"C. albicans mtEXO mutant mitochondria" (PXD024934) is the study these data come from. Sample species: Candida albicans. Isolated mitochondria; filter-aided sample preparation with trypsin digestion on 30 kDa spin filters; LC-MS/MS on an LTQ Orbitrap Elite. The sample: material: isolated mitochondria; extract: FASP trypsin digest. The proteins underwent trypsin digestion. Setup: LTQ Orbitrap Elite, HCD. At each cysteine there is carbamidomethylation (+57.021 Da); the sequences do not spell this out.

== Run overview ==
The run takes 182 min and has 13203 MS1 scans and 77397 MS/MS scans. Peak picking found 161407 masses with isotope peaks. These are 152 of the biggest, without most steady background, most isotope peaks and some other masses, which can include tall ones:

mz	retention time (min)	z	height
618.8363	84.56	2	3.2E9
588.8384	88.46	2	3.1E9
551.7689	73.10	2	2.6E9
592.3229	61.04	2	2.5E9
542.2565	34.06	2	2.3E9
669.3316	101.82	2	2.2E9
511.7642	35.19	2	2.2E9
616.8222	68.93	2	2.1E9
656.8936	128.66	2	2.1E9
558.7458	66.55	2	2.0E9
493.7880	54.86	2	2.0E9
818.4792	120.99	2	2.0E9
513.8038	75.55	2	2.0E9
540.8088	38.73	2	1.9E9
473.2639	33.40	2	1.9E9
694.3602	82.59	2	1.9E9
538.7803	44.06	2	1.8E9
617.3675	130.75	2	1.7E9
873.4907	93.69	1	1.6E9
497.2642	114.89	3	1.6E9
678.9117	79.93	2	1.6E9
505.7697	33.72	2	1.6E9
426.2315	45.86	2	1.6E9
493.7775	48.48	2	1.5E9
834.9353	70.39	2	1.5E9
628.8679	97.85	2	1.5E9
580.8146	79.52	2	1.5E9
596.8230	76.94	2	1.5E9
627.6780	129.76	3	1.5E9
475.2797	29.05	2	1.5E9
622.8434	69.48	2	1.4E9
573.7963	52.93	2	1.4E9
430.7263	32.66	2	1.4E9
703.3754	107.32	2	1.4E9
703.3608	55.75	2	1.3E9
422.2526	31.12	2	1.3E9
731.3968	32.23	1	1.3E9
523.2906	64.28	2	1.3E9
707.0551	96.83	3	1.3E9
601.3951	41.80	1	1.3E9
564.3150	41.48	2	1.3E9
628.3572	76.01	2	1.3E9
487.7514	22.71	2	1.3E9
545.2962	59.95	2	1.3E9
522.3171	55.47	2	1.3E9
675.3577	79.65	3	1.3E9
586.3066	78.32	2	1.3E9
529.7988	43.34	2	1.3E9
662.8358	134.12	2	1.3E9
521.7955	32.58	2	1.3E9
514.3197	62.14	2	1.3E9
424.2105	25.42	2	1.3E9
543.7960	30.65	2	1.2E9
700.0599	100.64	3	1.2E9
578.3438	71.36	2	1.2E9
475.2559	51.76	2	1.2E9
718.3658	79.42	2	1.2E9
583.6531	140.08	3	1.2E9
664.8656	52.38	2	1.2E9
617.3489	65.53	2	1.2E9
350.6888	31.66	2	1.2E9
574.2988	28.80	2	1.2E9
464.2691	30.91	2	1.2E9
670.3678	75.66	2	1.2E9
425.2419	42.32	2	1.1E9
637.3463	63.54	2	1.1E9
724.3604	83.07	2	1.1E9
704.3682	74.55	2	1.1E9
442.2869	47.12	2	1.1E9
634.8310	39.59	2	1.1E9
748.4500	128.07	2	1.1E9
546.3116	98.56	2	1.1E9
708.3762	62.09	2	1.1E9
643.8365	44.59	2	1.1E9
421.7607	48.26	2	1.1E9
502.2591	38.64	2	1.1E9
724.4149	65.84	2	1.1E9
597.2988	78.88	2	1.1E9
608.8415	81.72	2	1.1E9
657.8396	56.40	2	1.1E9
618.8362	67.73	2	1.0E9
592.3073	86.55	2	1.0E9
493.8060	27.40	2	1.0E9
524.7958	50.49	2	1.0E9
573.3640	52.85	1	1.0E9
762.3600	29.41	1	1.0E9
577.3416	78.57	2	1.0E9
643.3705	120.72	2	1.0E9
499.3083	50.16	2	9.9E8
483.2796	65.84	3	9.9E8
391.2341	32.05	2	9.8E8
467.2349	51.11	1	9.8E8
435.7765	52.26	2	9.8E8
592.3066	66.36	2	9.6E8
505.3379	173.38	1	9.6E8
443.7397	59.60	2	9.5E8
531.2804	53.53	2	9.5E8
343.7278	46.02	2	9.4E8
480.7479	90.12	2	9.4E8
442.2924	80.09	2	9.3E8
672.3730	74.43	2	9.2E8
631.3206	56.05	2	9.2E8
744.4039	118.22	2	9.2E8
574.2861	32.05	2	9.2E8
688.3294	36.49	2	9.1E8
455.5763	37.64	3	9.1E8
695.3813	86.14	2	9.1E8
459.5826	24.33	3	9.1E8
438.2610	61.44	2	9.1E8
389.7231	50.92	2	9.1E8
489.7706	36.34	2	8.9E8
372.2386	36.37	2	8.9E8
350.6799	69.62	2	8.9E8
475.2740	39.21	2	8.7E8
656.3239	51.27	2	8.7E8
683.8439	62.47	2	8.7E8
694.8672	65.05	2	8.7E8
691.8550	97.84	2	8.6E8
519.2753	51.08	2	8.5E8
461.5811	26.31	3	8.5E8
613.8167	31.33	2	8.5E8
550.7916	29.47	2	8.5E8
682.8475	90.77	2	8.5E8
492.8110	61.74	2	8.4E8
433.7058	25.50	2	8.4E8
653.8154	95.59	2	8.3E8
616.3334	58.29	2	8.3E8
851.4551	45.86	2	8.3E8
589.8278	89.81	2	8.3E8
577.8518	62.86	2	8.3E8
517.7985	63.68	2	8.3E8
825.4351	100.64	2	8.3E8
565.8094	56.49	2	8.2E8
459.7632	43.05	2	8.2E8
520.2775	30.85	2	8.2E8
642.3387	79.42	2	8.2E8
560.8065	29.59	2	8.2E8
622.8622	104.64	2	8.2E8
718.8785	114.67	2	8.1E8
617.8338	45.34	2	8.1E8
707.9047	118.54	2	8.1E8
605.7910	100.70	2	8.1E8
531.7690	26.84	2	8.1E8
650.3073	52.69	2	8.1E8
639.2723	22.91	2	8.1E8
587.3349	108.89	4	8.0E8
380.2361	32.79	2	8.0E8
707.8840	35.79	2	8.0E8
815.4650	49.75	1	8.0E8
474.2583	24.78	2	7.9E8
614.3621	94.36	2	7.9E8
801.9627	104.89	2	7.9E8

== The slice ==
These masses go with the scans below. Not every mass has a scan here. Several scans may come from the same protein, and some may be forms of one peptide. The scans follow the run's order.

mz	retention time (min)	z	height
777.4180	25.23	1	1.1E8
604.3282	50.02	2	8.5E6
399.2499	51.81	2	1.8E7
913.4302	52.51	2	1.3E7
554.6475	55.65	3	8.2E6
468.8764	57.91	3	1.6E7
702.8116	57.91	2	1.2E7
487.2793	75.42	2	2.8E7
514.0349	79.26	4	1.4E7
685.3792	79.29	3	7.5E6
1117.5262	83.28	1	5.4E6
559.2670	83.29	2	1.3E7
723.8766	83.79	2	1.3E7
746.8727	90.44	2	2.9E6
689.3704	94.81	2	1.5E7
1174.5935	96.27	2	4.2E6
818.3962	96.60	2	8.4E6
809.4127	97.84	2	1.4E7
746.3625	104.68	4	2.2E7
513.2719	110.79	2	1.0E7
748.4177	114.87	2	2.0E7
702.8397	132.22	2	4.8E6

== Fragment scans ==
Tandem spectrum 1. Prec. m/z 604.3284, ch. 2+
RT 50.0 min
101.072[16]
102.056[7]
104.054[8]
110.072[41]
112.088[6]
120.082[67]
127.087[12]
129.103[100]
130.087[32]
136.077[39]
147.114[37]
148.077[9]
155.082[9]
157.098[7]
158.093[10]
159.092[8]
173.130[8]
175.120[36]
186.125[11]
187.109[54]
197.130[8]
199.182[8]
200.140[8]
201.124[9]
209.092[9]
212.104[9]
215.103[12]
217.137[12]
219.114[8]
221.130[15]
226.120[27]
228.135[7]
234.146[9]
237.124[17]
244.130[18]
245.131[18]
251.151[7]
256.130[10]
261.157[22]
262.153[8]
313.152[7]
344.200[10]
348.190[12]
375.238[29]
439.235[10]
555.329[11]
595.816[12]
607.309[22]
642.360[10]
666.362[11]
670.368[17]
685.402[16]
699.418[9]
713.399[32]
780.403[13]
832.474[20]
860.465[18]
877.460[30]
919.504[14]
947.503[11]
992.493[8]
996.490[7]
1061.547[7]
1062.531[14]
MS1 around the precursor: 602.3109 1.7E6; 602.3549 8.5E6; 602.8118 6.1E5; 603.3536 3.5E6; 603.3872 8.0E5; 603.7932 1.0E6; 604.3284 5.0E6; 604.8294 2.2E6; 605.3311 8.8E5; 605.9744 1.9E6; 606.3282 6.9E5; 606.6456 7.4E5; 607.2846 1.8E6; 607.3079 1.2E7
Peak annotations: 147.114 is y1 +K, 261.157 is y2 +N, 348.190 is y3 +S, 555.329 is b5, 642.360 is b6 +S, 713.399 is b7 +A, 860.465 is b8 +F, 947.503 is b9 +S, 1061.547 is b10 +N, 129.103 is y1-H2O, 130.087 is y1-NH3, 244.130 is y2-NH3, 685.402 is a7, 832.474 is a8, 919.504 is a9, 595.816 is prec-NH3(2+), 102.056 is immonium E, 112.088 is immonium R-NH3, 120.082 is immonium F
ID: RGVLESAFSNK, 99%
Likely also present: DVDPNYQLSR/2 at m/z 603.79, with 175.120 is y1, 215.103 is b2, 262.153 is y2, 375.238 is y3, 666.362 is y5, 780.403 is y6, 877.460 is y7, 992.493 is y8

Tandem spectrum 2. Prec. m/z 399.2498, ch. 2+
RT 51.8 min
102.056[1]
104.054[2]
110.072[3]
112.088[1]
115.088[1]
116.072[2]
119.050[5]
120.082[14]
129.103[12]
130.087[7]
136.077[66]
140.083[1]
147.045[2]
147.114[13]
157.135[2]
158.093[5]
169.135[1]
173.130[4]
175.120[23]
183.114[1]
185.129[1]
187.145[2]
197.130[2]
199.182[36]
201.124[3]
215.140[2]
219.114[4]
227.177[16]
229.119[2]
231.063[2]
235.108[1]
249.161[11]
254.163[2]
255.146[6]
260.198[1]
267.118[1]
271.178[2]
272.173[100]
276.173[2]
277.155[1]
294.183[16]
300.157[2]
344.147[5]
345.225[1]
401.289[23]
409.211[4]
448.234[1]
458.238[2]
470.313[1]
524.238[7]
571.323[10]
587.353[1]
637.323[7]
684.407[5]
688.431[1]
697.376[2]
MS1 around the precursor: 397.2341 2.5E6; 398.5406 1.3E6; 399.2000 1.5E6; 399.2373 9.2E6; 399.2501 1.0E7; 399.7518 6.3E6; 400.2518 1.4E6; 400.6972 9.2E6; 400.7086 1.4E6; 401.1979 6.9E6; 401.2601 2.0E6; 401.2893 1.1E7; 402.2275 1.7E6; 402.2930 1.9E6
Peak annotations: 175.120 is y1 +R, 272.173 is y2 +P, 458.238 is y4 +AD, 571.323 is y5 +L, 684.407 is y6 +L, 227.177 is b2 +IL, 158.093 is y1-NH3, 254.163 is y2-H2O, 255.146 is y2-NH3, 199.182 is a2, 157.135 is LA-CO internal, 185.129 is LA internal, 300.157 is LAD internal, 112.088 is immonium R-NH3
ID: ILLADPR, 95%

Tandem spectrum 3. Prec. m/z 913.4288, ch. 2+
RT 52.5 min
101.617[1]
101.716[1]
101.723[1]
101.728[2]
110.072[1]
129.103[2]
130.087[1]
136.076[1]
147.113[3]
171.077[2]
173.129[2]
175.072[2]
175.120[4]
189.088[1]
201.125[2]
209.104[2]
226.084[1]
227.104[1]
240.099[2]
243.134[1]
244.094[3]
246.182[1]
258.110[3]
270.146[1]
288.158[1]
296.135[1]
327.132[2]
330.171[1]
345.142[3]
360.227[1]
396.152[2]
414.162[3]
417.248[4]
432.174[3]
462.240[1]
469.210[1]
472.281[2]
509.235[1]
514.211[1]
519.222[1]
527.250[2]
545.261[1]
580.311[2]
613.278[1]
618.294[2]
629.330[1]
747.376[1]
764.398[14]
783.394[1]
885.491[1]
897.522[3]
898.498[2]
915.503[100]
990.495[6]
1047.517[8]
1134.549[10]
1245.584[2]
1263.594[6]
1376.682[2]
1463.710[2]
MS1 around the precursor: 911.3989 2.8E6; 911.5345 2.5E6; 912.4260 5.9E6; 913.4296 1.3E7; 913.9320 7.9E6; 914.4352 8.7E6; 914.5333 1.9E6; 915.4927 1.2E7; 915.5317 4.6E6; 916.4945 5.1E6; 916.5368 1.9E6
Peak annotations: 147.113 is y1 +K, 246.182 is y2 +V, 360.227 is y3 +N, 417.248 is y4 +G, 580.311 is y5 +Y, 764.398 is y7 +PS, 990.495 is y9 +PE, 1047.517 is y10 +G, 1134.549 is y11 +S, 1263.594 is y12 +E, 1376.682 is y13 +L, 1463.710 is y14 +S, 175.072 is b2 +SS, 129.103 is y1-H2O, 130.087 is y1-NH3, 747.376 is y7-NH3, 1245.584 is y12-H2O, 244.094 is b3-H2O, 345.142 is b4-H2O, 432.174 is b5-H2O, 545.261 is b6-H2O, 519.222 is PSYGN internal, 618.294 is PSYGNV internal, 136.076 is immonium Y
ID: SSSTSLESGPEPSYGNVK, 99%

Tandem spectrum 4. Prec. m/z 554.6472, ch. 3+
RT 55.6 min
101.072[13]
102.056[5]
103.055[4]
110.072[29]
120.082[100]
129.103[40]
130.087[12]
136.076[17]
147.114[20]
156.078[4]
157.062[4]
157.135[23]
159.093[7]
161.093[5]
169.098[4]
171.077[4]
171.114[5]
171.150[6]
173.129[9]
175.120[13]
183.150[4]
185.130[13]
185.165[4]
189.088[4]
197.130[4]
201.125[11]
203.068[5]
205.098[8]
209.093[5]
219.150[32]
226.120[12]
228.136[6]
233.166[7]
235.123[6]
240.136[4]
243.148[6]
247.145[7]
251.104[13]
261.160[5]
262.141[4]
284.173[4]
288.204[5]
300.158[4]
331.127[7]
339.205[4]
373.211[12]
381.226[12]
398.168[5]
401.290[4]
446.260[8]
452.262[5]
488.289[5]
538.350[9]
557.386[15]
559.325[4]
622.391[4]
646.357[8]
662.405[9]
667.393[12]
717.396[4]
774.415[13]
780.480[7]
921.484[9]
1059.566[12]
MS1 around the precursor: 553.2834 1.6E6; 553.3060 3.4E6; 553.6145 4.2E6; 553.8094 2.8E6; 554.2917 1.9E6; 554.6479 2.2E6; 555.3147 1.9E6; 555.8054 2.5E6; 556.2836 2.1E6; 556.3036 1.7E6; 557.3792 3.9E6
Peak annotations: 147.114 is y1 +K, 284.173 is y2 +H, 381.226 is y3 +P, 452.262 is y4 +A, 662.405 is y6 +PL, 1059.566 is y10, 247.145 is b2 +FV, 129.103 is y1-H2O, 130.087 is y1-NH3, 219.150 is a2, 398.168 is PAND internal, 110.072 is immonium H, 120.082 is immonium F
ID: FVINKPANDPLAPHK with an M+1 precursor, 98%

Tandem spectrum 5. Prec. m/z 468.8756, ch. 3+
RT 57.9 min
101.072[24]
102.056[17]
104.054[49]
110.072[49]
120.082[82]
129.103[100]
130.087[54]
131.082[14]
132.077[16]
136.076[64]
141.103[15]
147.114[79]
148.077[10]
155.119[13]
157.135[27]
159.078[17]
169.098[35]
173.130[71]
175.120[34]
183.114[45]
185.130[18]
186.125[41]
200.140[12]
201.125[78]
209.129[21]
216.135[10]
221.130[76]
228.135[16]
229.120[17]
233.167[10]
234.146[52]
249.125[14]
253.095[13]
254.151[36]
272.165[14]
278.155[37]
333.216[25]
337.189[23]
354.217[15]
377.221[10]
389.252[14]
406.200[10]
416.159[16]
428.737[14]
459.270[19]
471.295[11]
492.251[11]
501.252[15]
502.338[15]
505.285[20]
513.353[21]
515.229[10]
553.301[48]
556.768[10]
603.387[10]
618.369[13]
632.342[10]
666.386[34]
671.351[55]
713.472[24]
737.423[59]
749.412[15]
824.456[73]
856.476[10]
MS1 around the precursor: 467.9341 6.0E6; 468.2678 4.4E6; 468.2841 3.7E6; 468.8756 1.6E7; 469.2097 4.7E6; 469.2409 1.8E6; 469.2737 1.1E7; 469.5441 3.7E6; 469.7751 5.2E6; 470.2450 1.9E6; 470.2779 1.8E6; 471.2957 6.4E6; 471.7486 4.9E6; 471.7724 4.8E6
Peak annotations: 147.114 is y1 +K, 278.155 is y2 +M, 505.285 is y4 +NI, 618.369 is y5 +I, 749.412 is y6 +M, 501.252 is y8(2+) +DH, 129.103 is y1-H2O, 130.087 is y1-NH3, 492.251 is y8-H2O(2+), 556.768 is y9-H2O(2+), 102.056 is immonium E, 104.054 is immonium M, 110.072 is immonium H
ID: NCEDHMINIMK, 99%
Likely also present: LSALGYVSK/2 at m/z 469.27, with 201.125 is b2, 234.146 is y2, 272.165 is b3, 333.216 is y3, 553.301 is y5, 666.386 is y6, 737.423 is y7, 824.456 is y8

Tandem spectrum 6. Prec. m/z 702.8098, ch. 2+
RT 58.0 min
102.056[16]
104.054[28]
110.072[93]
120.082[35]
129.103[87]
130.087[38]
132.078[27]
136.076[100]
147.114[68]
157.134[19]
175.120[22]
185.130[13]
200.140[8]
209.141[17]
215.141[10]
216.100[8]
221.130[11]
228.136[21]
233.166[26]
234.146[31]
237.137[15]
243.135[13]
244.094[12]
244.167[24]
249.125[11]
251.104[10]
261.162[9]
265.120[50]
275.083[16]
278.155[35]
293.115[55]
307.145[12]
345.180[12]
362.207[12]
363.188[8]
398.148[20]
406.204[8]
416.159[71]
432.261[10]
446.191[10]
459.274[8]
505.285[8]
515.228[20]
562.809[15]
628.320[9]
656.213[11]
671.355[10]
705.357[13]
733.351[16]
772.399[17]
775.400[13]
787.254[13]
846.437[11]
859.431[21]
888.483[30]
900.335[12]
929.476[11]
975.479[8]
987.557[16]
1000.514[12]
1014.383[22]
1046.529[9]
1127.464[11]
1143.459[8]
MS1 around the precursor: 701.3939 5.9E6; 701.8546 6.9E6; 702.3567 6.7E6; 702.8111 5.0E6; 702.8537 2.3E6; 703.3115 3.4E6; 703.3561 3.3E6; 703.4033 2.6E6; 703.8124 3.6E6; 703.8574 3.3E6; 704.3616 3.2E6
The same neutral mass as scan 5, at another charge and at about the same time. Recurring here: that scan's y1, y2 and y4.
Peak annotations: 147.114 is y1 +K, 278.155 is y2 +M, 505.285 is y4 +NI, 275.083 is b2 +NC, 656.213 is b5 +EDH, 787.254 is b6 +M, 900.335 is b7 +I, 1014.383 is b8 +N, 1127.464 is b9 +I, 129.103 is y1-H2O, 130.087 is y1-NH3, 102.056 is immonium E, 104.054 is immonium M, 110.072 is immonium H
ID: NCEDHMINIMK, 99%
Likely also present: DYHVLANNLESK/2 at m/z 701.85, with 234.146 is y2, 363.188 is y3, 416.159 is b3, 515.228 is b4, 775.400 is y7, 888.483 is y8, 987.557 is y9

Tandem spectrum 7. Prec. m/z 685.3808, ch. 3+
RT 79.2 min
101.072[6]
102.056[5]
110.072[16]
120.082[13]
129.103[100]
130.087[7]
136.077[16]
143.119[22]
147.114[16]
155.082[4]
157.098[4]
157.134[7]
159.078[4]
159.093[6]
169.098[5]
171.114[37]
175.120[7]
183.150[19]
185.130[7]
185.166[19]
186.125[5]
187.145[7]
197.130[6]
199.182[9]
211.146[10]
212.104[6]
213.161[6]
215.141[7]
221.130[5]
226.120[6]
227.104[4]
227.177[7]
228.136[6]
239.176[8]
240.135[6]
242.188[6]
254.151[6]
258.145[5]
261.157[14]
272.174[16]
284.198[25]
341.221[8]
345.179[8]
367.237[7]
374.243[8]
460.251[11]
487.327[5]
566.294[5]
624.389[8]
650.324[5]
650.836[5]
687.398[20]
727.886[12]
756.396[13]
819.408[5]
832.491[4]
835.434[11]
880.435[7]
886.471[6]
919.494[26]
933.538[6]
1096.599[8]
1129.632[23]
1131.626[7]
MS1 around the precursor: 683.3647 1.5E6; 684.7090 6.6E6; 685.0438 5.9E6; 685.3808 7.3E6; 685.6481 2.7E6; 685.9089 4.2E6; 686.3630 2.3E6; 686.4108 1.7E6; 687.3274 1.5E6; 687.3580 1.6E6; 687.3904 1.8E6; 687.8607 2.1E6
Peak annotations: 147.114 is y1 +K, 261.157 is y2 +N, 374.243 is y3 +L, 487.327 is y4 +L, 624.389 is y5 +H, 832.491 is y7 +AH, 933.538 is y8 +T, 1096.599 is y9 +Y, 727.886 is y13(2+), 756.396 is y14(2+) +G, 835.434 is y16(2+) +GT, 171.114 is b2 +VA, 284.198 is b3 +I, 129.103 is y1-H2O, 130.087 is y1-NH3, 143.119 is a2, 212.104 is GPG internal, 240.135 is VGT-H2O internal, 258.145 is VGT internal, 341.221 is LLN internal, 110.072 is immonium H, 120.082 is immonium F, 136.077 is immonium Y
ID: VAIVGTGPGGFYTAHHLLNK with an M+2 precursor, 99%

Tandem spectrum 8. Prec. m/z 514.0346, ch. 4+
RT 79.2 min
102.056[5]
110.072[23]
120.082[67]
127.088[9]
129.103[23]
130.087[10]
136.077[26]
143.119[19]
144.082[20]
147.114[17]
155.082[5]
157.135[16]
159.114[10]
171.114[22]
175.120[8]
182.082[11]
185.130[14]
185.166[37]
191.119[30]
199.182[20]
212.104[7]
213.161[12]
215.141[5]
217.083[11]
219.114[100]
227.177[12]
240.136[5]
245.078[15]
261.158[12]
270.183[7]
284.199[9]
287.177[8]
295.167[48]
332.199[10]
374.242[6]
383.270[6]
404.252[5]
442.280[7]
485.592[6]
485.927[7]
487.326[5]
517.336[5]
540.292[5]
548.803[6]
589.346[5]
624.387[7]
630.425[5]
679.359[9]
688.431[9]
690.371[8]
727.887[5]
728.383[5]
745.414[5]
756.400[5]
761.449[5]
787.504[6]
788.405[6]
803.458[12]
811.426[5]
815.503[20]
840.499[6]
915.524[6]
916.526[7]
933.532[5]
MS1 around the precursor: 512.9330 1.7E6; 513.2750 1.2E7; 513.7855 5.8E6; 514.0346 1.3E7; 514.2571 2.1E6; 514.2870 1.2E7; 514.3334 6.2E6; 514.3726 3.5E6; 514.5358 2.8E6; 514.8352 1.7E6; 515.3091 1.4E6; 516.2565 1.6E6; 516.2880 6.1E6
Peak annotations: 147.114 is y1 +K, 261.158 is y2 +N, 374.242 is y3 +L, 487.326 is y4 +L, 624.387 is y5 +H, 761.449 is y6 +H, 933.532 is y8 +TA, 548.803 is y9(2+) +Y, 679.359 is y12(2+) +GGF, 727.887 is y13(2+) +P, 485.592 is y13(3+), 756.400 is y14(2+) +G, 171.114 is b2 +VA, 284.199 is b3 +I, 383.270 is b4 +V, 129.103 is y1-H2O, 130.087 is y1-NH3, 915.524 is y8-H2O, 540.292 is y9-NH3(2+), 143.119 is a2, 212.104 is GPG internal, 270.183 is IVG internal, 110.072 is immonium H, 120.082 is immonium F, 136.077 is immonium Y, 485.927 is y13(3+)+i, 728.383 is y13(2+)+i, 916.526 is y8-H2O+i
ID: VAIVGTGPGGFYTAHHLLNK with an M+1 precursor, 99%

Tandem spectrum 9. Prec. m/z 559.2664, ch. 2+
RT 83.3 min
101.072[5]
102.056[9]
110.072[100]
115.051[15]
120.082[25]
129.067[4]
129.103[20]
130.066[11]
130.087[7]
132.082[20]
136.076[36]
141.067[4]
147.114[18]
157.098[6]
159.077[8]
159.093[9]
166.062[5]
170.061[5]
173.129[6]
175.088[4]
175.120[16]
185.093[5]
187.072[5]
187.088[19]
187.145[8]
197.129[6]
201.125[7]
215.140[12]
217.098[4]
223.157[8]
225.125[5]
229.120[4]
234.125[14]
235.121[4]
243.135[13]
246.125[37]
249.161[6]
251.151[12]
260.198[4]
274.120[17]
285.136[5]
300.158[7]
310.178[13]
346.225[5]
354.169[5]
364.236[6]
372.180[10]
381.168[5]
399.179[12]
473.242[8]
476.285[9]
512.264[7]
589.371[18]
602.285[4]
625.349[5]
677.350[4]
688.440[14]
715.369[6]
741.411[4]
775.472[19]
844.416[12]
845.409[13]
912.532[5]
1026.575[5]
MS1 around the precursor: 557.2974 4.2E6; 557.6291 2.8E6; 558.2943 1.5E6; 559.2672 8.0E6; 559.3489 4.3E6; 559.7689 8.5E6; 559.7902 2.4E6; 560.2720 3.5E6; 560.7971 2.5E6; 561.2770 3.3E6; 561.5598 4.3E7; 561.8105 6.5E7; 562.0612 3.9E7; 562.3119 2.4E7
Peak annotations: 147.114 is y1 +K, 310.178 is y2 +Y, 473.242 is y3 +Y, 602.285 is y4 +E, 715.369 is y5 +L, 844.416 is y6 +E, 274.120 is b2 +SW, 129.103 is y1-H2O, 130.087 is y1-NH3, 246.125 is a2, 354.169 is ELE-H2O internal, 372.180 is ELE internal, 102.056 is immonium E, 136.076 is immonium Y, 159.093 is immonium W
ID: SWELEYYK, 99%

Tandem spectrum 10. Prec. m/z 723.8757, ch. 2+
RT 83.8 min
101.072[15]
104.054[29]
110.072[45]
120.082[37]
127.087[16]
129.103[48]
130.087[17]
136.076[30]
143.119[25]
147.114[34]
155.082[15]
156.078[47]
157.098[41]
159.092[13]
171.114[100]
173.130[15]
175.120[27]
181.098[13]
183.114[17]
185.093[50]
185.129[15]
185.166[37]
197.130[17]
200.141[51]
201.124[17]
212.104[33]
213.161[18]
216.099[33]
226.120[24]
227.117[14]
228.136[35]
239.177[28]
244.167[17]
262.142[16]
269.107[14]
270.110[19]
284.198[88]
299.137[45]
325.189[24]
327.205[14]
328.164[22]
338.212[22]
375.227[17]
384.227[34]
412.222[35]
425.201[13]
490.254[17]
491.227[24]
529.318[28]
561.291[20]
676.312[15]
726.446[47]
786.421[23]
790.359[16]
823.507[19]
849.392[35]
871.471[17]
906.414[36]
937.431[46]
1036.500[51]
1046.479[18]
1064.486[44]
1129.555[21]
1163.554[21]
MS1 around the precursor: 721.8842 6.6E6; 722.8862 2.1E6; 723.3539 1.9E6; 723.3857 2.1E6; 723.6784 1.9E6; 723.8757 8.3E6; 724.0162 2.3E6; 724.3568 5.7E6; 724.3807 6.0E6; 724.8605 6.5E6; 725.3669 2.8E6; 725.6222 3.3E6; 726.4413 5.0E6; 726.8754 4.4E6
Peak annotations: 156.078 is y1 +H, 227.117 is y2 +A, 328.164 is y3 +T, 491.227 is y4 +Y, 849.392 is y8, 425.201 is y8(2+), 906.414 is y9 +G, 1064.486 is y11 +GT, 1163.554 is y12 +V, 171.114 is b2 +VA, 284.198 is b3 +I, 1046.479 is y11-H2O, 143.119 is a2, 212.104 is GPG internal, 216.099 is GTG internal, 110.072 is immonium H, 120.082 is immonium F, 136.076 is immonium Y
ID: VAIVGTGPGGFYTAH, 99%

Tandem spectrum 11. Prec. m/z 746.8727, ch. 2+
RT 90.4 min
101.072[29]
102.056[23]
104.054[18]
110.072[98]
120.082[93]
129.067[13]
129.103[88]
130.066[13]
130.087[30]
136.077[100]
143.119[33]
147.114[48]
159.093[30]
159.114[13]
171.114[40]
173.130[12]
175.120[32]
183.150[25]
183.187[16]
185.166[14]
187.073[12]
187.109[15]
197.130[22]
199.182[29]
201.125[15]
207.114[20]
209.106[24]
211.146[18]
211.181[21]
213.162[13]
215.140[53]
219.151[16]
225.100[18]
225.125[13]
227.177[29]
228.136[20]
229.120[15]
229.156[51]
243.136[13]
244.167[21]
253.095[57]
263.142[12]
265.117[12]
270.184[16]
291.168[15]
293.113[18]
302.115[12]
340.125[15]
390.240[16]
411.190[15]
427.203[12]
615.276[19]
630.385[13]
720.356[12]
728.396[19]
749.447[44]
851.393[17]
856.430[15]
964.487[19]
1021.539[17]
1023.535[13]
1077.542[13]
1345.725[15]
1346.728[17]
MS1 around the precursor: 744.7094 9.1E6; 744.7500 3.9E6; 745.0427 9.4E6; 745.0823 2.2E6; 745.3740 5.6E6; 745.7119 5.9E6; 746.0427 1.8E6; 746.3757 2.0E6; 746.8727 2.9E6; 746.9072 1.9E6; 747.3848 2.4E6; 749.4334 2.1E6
Peak annotations: 147.114 is y1 +K, 291.168 is y3 +SG, 390.240 is y4 +V, 720.356 is y7 +ENS, 851.393 is y8 +M, 964.487 is y9 +L, 243.136 is b2 +EI, 129.103 is y1-H2O, 130.087 is y1-NH3, 187.109 is y2-NH3, 225.125 is b2-H2O, 411.190 is b4-H2O, 102.056 is a1, 215.140 is a2, 104.054 is immonium M
ID: EIADVLMENSVSGK with an M+1 precursor, 99%

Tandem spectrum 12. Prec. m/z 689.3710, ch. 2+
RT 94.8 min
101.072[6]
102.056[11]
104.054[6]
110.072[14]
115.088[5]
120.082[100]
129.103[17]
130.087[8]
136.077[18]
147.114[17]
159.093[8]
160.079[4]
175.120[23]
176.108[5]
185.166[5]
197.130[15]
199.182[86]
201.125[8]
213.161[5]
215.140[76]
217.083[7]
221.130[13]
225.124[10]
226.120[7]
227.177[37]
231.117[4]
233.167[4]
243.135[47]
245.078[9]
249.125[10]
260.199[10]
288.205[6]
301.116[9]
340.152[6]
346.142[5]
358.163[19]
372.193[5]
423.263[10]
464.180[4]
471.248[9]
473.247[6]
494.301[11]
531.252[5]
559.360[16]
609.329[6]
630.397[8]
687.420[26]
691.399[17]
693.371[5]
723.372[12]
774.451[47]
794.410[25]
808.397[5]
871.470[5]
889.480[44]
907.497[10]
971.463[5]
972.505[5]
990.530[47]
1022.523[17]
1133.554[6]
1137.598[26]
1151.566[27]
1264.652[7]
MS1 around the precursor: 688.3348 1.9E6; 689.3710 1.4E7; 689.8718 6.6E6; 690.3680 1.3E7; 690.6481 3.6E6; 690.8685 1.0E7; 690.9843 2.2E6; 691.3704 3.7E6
Peak annotations: 147.114 is y1 +K, 260.199 is y2 +I, 423.263 is y3 +Y, 494.301 is y4 +A, 609.329 is y5 +D, 723.372 is y6 +N, 794.410 is y7 +A, 907.497 is y8 +L, 1022.523 is y9 +D, 1151.566 is y10 +E, 1264.652 is y11 +L, 227.177 is b2 +IL, 471.248 is b4 +ED, 129.103 is y1-H2O, 130.087 is y1-NH3, 889.480 is y8-H2O, 1133.554 is y10-H2O, 199.182 is a2, 301.116 is AND internal, 340.152 is LED-H2O internal, 358.163 is LED internal, 464.180 is NDAY internal, 102.056 is immonium E, 136.077 is immonium Y
ID: ILEDLANDAYIK, 99%

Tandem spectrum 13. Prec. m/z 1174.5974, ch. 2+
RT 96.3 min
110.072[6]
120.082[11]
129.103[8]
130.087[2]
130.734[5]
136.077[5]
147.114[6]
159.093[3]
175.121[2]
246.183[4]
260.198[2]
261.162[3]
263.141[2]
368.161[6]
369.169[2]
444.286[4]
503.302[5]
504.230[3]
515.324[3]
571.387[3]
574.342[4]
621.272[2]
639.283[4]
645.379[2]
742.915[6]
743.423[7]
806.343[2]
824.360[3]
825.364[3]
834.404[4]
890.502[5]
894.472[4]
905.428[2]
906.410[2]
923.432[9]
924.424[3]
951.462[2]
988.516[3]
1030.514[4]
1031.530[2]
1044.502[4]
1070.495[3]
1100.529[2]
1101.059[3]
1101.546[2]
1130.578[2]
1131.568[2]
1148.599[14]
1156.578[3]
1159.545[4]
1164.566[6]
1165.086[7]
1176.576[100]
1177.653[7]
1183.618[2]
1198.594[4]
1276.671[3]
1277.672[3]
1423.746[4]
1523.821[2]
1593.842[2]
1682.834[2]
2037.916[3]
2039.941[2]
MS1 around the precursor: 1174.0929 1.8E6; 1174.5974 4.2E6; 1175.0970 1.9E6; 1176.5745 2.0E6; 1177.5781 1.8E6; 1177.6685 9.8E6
Peak annotations: 147.114 is y1 +K, 260.198 is y2 +I, 503.302 is y4 +GW, 574.342 is y5 +A, 645.379 is y6 +A, 1148.599 is y10, 1276.671 is y11 +K, 1423.746 is y12 +F, 1593.842 is y14 +AV, 639.283 is b5, 824.360 is b7 +NA, 923.432 is b8 +V, 1070.495 is b9 +F, 1198.594 is b10 +K, 1100.529 is b19(2+), 129.103 is y1-H2O, 130.087 is y1-NH3, 1131.568 is y10-NH3, 621.272 is b5-H2O, 806.343 is b7-H2O, 905.428 is b8-H2O, 906.410 is b8-NH3, 1165.086 is prec-NH3(2+), 504.230 is PGWY internal, 110.072 is immonium H, 120.082 is immonium F, 136.077 is immonium Y, 159.093 is immonium W, 825.364 is b7+i, 1277.672 is y11+i
ID: EKDEHNAVFKPGWYAAGWIK with an M+2 precursor, 99%

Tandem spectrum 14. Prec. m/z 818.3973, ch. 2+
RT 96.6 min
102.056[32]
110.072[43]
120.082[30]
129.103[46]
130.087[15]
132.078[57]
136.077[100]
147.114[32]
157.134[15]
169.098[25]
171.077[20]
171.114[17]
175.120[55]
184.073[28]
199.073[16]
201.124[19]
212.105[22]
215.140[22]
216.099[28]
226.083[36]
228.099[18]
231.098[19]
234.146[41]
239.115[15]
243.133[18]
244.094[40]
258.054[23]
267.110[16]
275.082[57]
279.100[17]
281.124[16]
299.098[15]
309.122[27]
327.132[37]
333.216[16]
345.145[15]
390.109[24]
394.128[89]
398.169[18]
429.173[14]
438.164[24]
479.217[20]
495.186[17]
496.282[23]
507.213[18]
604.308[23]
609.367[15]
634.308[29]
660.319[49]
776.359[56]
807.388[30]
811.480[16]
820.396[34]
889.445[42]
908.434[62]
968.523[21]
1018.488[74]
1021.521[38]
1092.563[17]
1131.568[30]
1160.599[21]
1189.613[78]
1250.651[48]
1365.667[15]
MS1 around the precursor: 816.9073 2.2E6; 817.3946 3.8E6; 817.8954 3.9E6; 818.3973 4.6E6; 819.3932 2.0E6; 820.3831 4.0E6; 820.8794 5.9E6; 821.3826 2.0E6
Peak annotations: 175.120 is y1 +R, 660.319 is y5, 807.388 is y6 +F, 908.434 is y7 +T, 1021.521 is y8 +L, 1092.563 is y9 +A, 1189.613 is y10 +P, 171.077 is b2-H2O, 228.099 is b3-H2O, 429.173 is b5-H2O, 120.082 is immonium F
ID: TSGSNPALTFPCLDR, 99%

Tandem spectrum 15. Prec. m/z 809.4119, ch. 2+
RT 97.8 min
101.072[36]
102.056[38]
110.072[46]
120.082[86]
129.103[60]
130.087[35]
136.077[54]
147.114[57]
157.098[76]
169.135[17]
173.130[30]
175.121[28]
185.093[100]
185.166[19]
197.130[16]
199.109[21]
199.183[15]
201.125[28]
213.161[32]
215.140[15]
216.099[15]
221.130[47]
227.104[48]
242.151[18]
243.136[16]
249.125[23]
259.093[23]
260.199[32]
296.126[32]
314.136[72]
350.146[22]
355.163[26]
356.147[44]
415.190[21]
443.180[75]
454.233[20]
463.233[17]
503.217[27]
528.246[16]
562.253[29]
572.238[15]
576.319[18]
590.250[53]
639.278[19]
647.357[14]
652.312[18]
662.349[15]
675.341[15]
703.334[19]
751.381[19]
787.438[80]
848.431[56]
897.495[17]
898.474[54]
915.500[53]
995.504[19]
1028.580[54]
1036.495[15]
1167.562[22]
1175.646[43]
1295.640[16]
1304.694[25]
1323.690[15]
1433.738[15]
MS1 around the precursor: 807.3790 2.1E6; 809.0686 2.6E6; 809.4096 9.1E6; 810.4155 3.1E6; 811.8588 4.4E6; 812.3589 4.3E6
Peak annotations: 147.114 is y1 +K, 260.199 is y2 +L, 787.438 is y7, 915.500 is y8 +Q, 1028.580 is y9 +I, 1175.646 is y10 +F, 1304.694 is y11 +E, 1433.738 is y12 +E, 185.093 is b2 +SP, 314.136 is b3 +E, 443.180 is b4 +E, 590.250 is b5 +F, 703.334 is b6 +I, 129.103 is y1-H2O, 130.087 is y1-NH3, 898.474 is y8-NH3, 296.126 is b3-H2O, 572.238 is b5-H2O, 157.098 is a2, 562.253 is a5, 675.341 is a6, 199.109 is PE-CO internal, 227.104 is PE internal, 242.151 is IQ internal, 259.093 is EE internal, 356.147 is PEE internal, 503.217 is PEEF internal, 101.072 is immonium Q, 102.056 is immonium E, 120.082 is immonium F
ID: SPEEFIQGENNLLK, 99%

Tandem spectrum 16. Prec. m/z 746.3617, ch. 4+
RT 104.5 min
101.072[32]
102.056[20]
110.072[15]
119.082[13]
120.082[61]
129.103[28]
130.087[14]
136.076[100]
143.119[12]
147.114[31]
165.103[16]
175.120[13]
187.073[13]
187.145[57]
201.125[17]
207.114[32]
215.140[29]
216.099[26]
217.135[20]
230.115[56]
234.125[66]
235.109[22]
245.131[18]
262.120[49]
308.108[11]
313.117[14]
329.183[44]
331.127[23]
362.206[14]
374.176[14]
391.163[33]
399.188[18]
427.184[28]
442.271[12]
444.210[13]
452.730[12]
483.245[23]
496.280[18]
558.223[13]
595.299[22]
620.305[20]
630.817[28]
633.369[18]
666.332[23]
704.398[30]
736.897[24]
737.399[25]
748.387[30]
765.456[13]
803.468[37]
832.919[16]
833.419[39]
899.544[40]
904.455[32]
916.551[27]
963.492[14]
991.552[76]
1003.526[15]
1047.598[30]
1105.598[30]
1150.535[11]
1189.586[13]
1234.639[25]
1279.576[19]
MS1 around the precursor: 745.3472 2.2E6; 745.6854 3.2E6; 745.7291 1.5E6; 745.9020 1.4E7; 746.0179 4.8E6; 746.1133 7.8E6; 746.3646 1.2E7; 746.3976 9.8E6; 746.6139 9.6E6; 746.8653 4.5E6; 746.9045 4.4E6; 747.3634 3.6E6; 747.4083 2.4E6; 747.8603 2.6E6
Peak annotations: none
ID: no reliable match
Seems to contain ions of: QSDIMIVAGTLTNK/2 at m/z 745.90, with 147.114 is y1, 216.099 is b2, 331.127 is b3, 362.206 is y3, 444.210 is b4, 704.398 is y7, 803.468 is y8, 916.551 is y9

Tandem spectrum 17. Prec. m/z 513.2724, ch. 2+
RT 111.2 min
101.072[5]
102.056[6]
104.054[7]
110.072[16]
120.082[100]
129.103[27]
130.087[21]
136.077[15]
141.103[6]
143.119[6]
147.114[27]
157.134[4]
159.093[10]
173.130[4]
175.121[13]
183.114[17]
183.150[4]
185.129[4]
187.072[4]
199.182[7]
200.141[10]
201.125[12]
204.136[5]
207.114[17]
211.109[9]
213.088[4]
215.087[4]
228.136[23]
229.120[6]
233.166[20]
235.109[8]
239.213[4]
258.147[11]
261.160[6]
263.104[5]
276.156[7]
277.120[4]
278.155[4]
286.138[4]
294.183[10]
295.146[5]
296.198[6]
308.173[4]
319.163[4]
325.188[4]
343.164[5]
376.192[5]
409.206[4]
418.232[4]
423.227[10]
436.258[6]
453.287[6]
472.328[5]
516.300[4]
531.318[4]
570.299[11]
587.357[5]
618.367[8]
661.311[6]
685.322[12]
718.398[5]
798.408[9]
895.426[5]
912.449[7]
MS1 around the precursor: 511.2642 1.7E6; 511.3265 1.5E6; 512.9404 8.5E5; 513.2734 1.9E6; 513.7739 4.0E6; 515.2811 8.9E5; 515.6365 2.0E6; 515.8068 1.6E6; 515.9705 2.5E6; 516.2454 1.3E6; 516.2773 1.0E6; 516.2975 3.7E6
Peak annotations: 147.114 is y1 +K, 276.156 is y2 +E, 423.227 is y3 +F, 570.299 is y4 +F, 685.322 is y5 +D, 343.164 is y5(2+), 798.408 is y6 +I, 912.449 is y7 +N, 228.136 is b2 +LN, 129.103 is y1-H2O, 130.087 is y1-NH3, 258.147 is y2-H2O, 895.426 is y7-NH3, 211.109 is b2-NH3, 200.141 is a2, 201.125 is ID-CO internal, 229.120 is ID internal, 235.109 is DF-CO internal, 263.104 is DF internal, 277.120 is FE internal, 295.146 is FF internal, 376.192 is IDF internal, 102.056 is immonium E, 120.082 is immonium F
ID: LNIDFFEK, 99%
Likely also present: GLHLNSTVMDALIR/3 at m/z 513.95, with 175.121 is y1, 308.173 is b3, 472.328 is y4, 587.357 is y5, 718.398 is y6

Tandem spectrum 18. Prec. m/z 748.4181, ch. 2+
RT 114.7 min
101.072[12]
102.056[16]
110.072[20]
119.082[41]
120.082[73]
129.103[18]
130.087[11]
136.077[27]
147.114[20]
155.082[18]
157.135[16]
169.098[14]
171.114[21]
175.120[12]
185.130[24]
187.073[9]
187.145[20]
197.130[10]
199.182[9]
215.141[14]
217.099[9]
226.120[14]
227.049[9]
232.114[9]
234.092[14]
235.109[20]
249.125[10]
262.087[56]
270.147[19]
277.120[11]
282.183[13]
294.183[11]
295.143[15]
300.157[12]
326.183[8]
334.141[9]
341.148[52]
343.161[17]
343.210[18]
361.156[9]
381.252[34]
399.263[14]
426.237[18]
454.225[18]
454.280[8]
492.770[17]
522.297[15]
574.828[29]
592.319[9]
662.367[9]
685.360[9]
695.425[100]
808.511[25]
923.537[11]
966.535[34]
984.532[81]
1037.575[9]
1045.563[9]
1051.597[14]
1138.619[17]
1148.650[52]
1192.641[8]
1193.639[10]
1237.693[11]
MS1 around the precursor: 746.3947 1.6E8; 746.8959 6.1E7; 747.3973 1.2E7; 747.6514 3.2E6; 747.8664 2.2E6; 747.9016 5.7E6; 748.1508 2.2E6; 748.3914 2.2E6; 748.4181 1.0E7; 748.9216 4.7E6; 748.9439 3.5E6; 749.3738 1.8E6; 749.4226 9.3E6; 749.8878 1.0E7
Peak annotations: 175.120 is y1 +R, 343.210 is y3 +PA, 695.425 is y7, 808.511 is y8 +L, 923.537 is y9 +D, 1051.597 is y11 +GA, 1148.650 is y12 +P, 574.828 is y12(2+), 235.109 is b2 +FS, 326.183 is y3-NH3, 217.099 is b2-H2O, 226.120 is PGA internal, 300.157 is ADL internal, 341.148 is PGAD internal, 120.082 is immonium F
ID: FSIPGADLPGVVPAR, 99%

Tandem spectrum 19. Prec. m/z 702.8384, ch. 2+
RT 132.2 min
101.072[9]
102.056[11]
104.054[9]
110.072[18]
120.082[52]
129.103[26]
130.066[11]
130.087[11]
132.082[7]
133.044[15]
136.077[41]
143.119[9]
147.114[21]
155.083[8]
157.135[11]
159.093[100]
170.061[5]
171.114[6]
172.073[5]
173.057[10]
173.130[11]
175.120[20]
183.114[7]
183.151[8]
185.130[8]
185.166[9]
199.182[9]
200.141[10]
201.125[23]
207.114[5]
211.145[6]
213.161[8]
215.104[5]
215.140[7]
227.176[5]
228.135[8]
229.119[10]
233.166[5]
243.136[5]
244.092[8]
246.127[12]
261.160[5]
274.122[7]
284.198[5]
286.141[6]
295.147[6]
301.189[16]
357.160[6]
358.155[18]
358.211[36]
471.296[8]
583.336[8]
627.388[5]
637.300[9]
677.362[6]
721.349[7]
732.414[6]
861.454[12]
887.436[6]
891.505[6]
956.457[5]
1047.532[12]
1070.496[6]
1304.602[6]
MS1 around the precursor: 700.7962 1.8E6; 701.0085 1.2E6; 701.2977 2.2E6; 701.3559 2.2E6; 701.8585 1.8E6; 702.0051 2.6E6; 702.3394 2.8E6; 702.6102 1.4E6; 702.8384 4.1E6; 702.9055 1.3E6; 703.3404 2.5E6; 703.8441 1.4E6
Peak annotations: 147.114 is y1 +K, 301.189 is y3 +PG, 358.211 is y4 +G, 471.296 is y5 +I, 732.414 is y7 +NF, 861.454 is y8 +E, 1047.532 is y9 +W, 172.073 is b2 +NG, 358.155 is b3 +W, 129.103 is y1-H2O, 130.087 is y1-NH3, 102.056 is immonium E, 120.082 is immonium F, 159.093 is immonium W
ID: NGWWENFIGPGK, 90%

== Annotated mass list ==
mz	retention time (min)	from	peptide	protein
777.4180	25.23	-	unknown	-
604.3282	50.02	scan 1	RGVLESAFSNK	NADPH:adrenodoxin oxidoreductase, mitochondrial (A0A8H6F6V5)
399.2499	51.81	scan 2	ILLADPR	NADPH:adrenodoxin oxidoreductase, mitochondrial (A0A8H6F6V5)
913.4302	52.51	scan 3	SSSTSLESGPEPSYGNVK	AB hydrolase-1 domain-containing protein (A0A1D8PFA3)
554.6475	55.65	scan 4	FVINKPANDPLAPHK with an M+1 precursor	NADPH:adrenodoxin oxidoreductase, mitochondrial (A0A8H6F6V5)
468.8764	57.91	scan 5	NCEDHMINIMK	NADPH:adrenodoxin oxidoreductase, mitochondrial (A0A8H6F6V5)
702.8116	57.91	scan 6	NCEDHMINIMK	NADPH:adrenodoxin oxidoreductase, mitochondrial (A0A8H6F6V5)
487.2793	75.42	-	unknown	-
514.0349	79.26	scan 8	VAIVGTGPGGFYTAHHLLNK with an M+1 precursor	NADPH:adrenodoxin oxidoreductase, mitochondrial (A0A8H6F6V5)
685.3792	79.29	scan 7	VAIVGTGPGGFYTAHHLLNK with an M+2 precursor	NADPH:adrenodoxin oxidoreductase, mitochondrial (A0A8H6F6V5)
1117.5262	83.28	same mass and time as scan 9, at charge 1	SWELEYYK	NADPH:adrenodoxin oxidoreductase, mitochondrial (A0A8H6F6V5)
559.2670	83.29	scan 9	SWELEYYK	NADPH:adrenodoxin oxidoreductase, mitochondrial (A0A8H6F6V5)
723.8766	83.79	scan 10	VAIVGTGPGGFYTAH	NADPH:adrenodoxin oxidoreductase, mitochondrial (A0A8H6F6V5)
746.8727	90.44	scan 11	EIADVLMENSVSGK with an M+1 precursor	AB hydrolase-1 domain-containing protein (A0A1D8PFA3)
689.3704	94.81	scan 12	ILEDLANDAYIK	NADPH:adrenodoxin oxidoreductase, mitochondrial (A0A8H6F6V5)
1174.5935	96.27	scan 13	EKDEHNAVFKPGWYAAGWIK with an M+2 precursor	NADPH:adrenodoxin oxidoreductase, mitochondrial (A0A8H6F6V5)
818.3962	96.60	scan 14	TSGSNPALTFPCLDR	AB hydrolase-1 domain-containing protein (A0A1D8PFA3)
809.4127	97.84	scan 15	SPEEFIQGENNLLK	NADPH:adrenodoxin oxidoreductase, mitochondrial (A0A8H6F6V5)
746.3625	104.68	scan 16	unknown	-
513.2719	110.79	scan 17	LNIDFFEK	NADPH:adrenodoxin oxidoreductase, mitochondrial (A0A8H6F6V5)
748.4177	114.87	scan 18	FSIPGADLPGVVPAR	NADPH:adrenodoxin oxidoreductase, mitochondrial (A0A8H6F6V5)
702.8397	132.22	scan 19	NGWWENFIGPGK	AB hydrolase-1 domain-containing protein (A0A1D8PFA3)

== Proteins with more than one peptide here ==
- Scans 1, 2, 4, 5, 6, 7, 8, 9, 10, 12, 13, 15, 17 and 18: 12 peptides of NADPH:adrenodoxin oxidoreductase, mitochondrial (FOB64_000988, A0A8H6F6V5). These scans cover residues 19-38, 45-52, 73-83, 131-145, 189-195, 225-235, 287-308, 312-326, 381-400 and 421-432 of its 482 residues.
- Scans 3, 11, 14 and 19: 4 peptides of AB hydrolase-1 domain-containing protein (CAALFM_C111610CA, A0A1D8PFA3). These scans cover residues 46-60, 75-92, 154-165 and 458-471 of its 506 residues.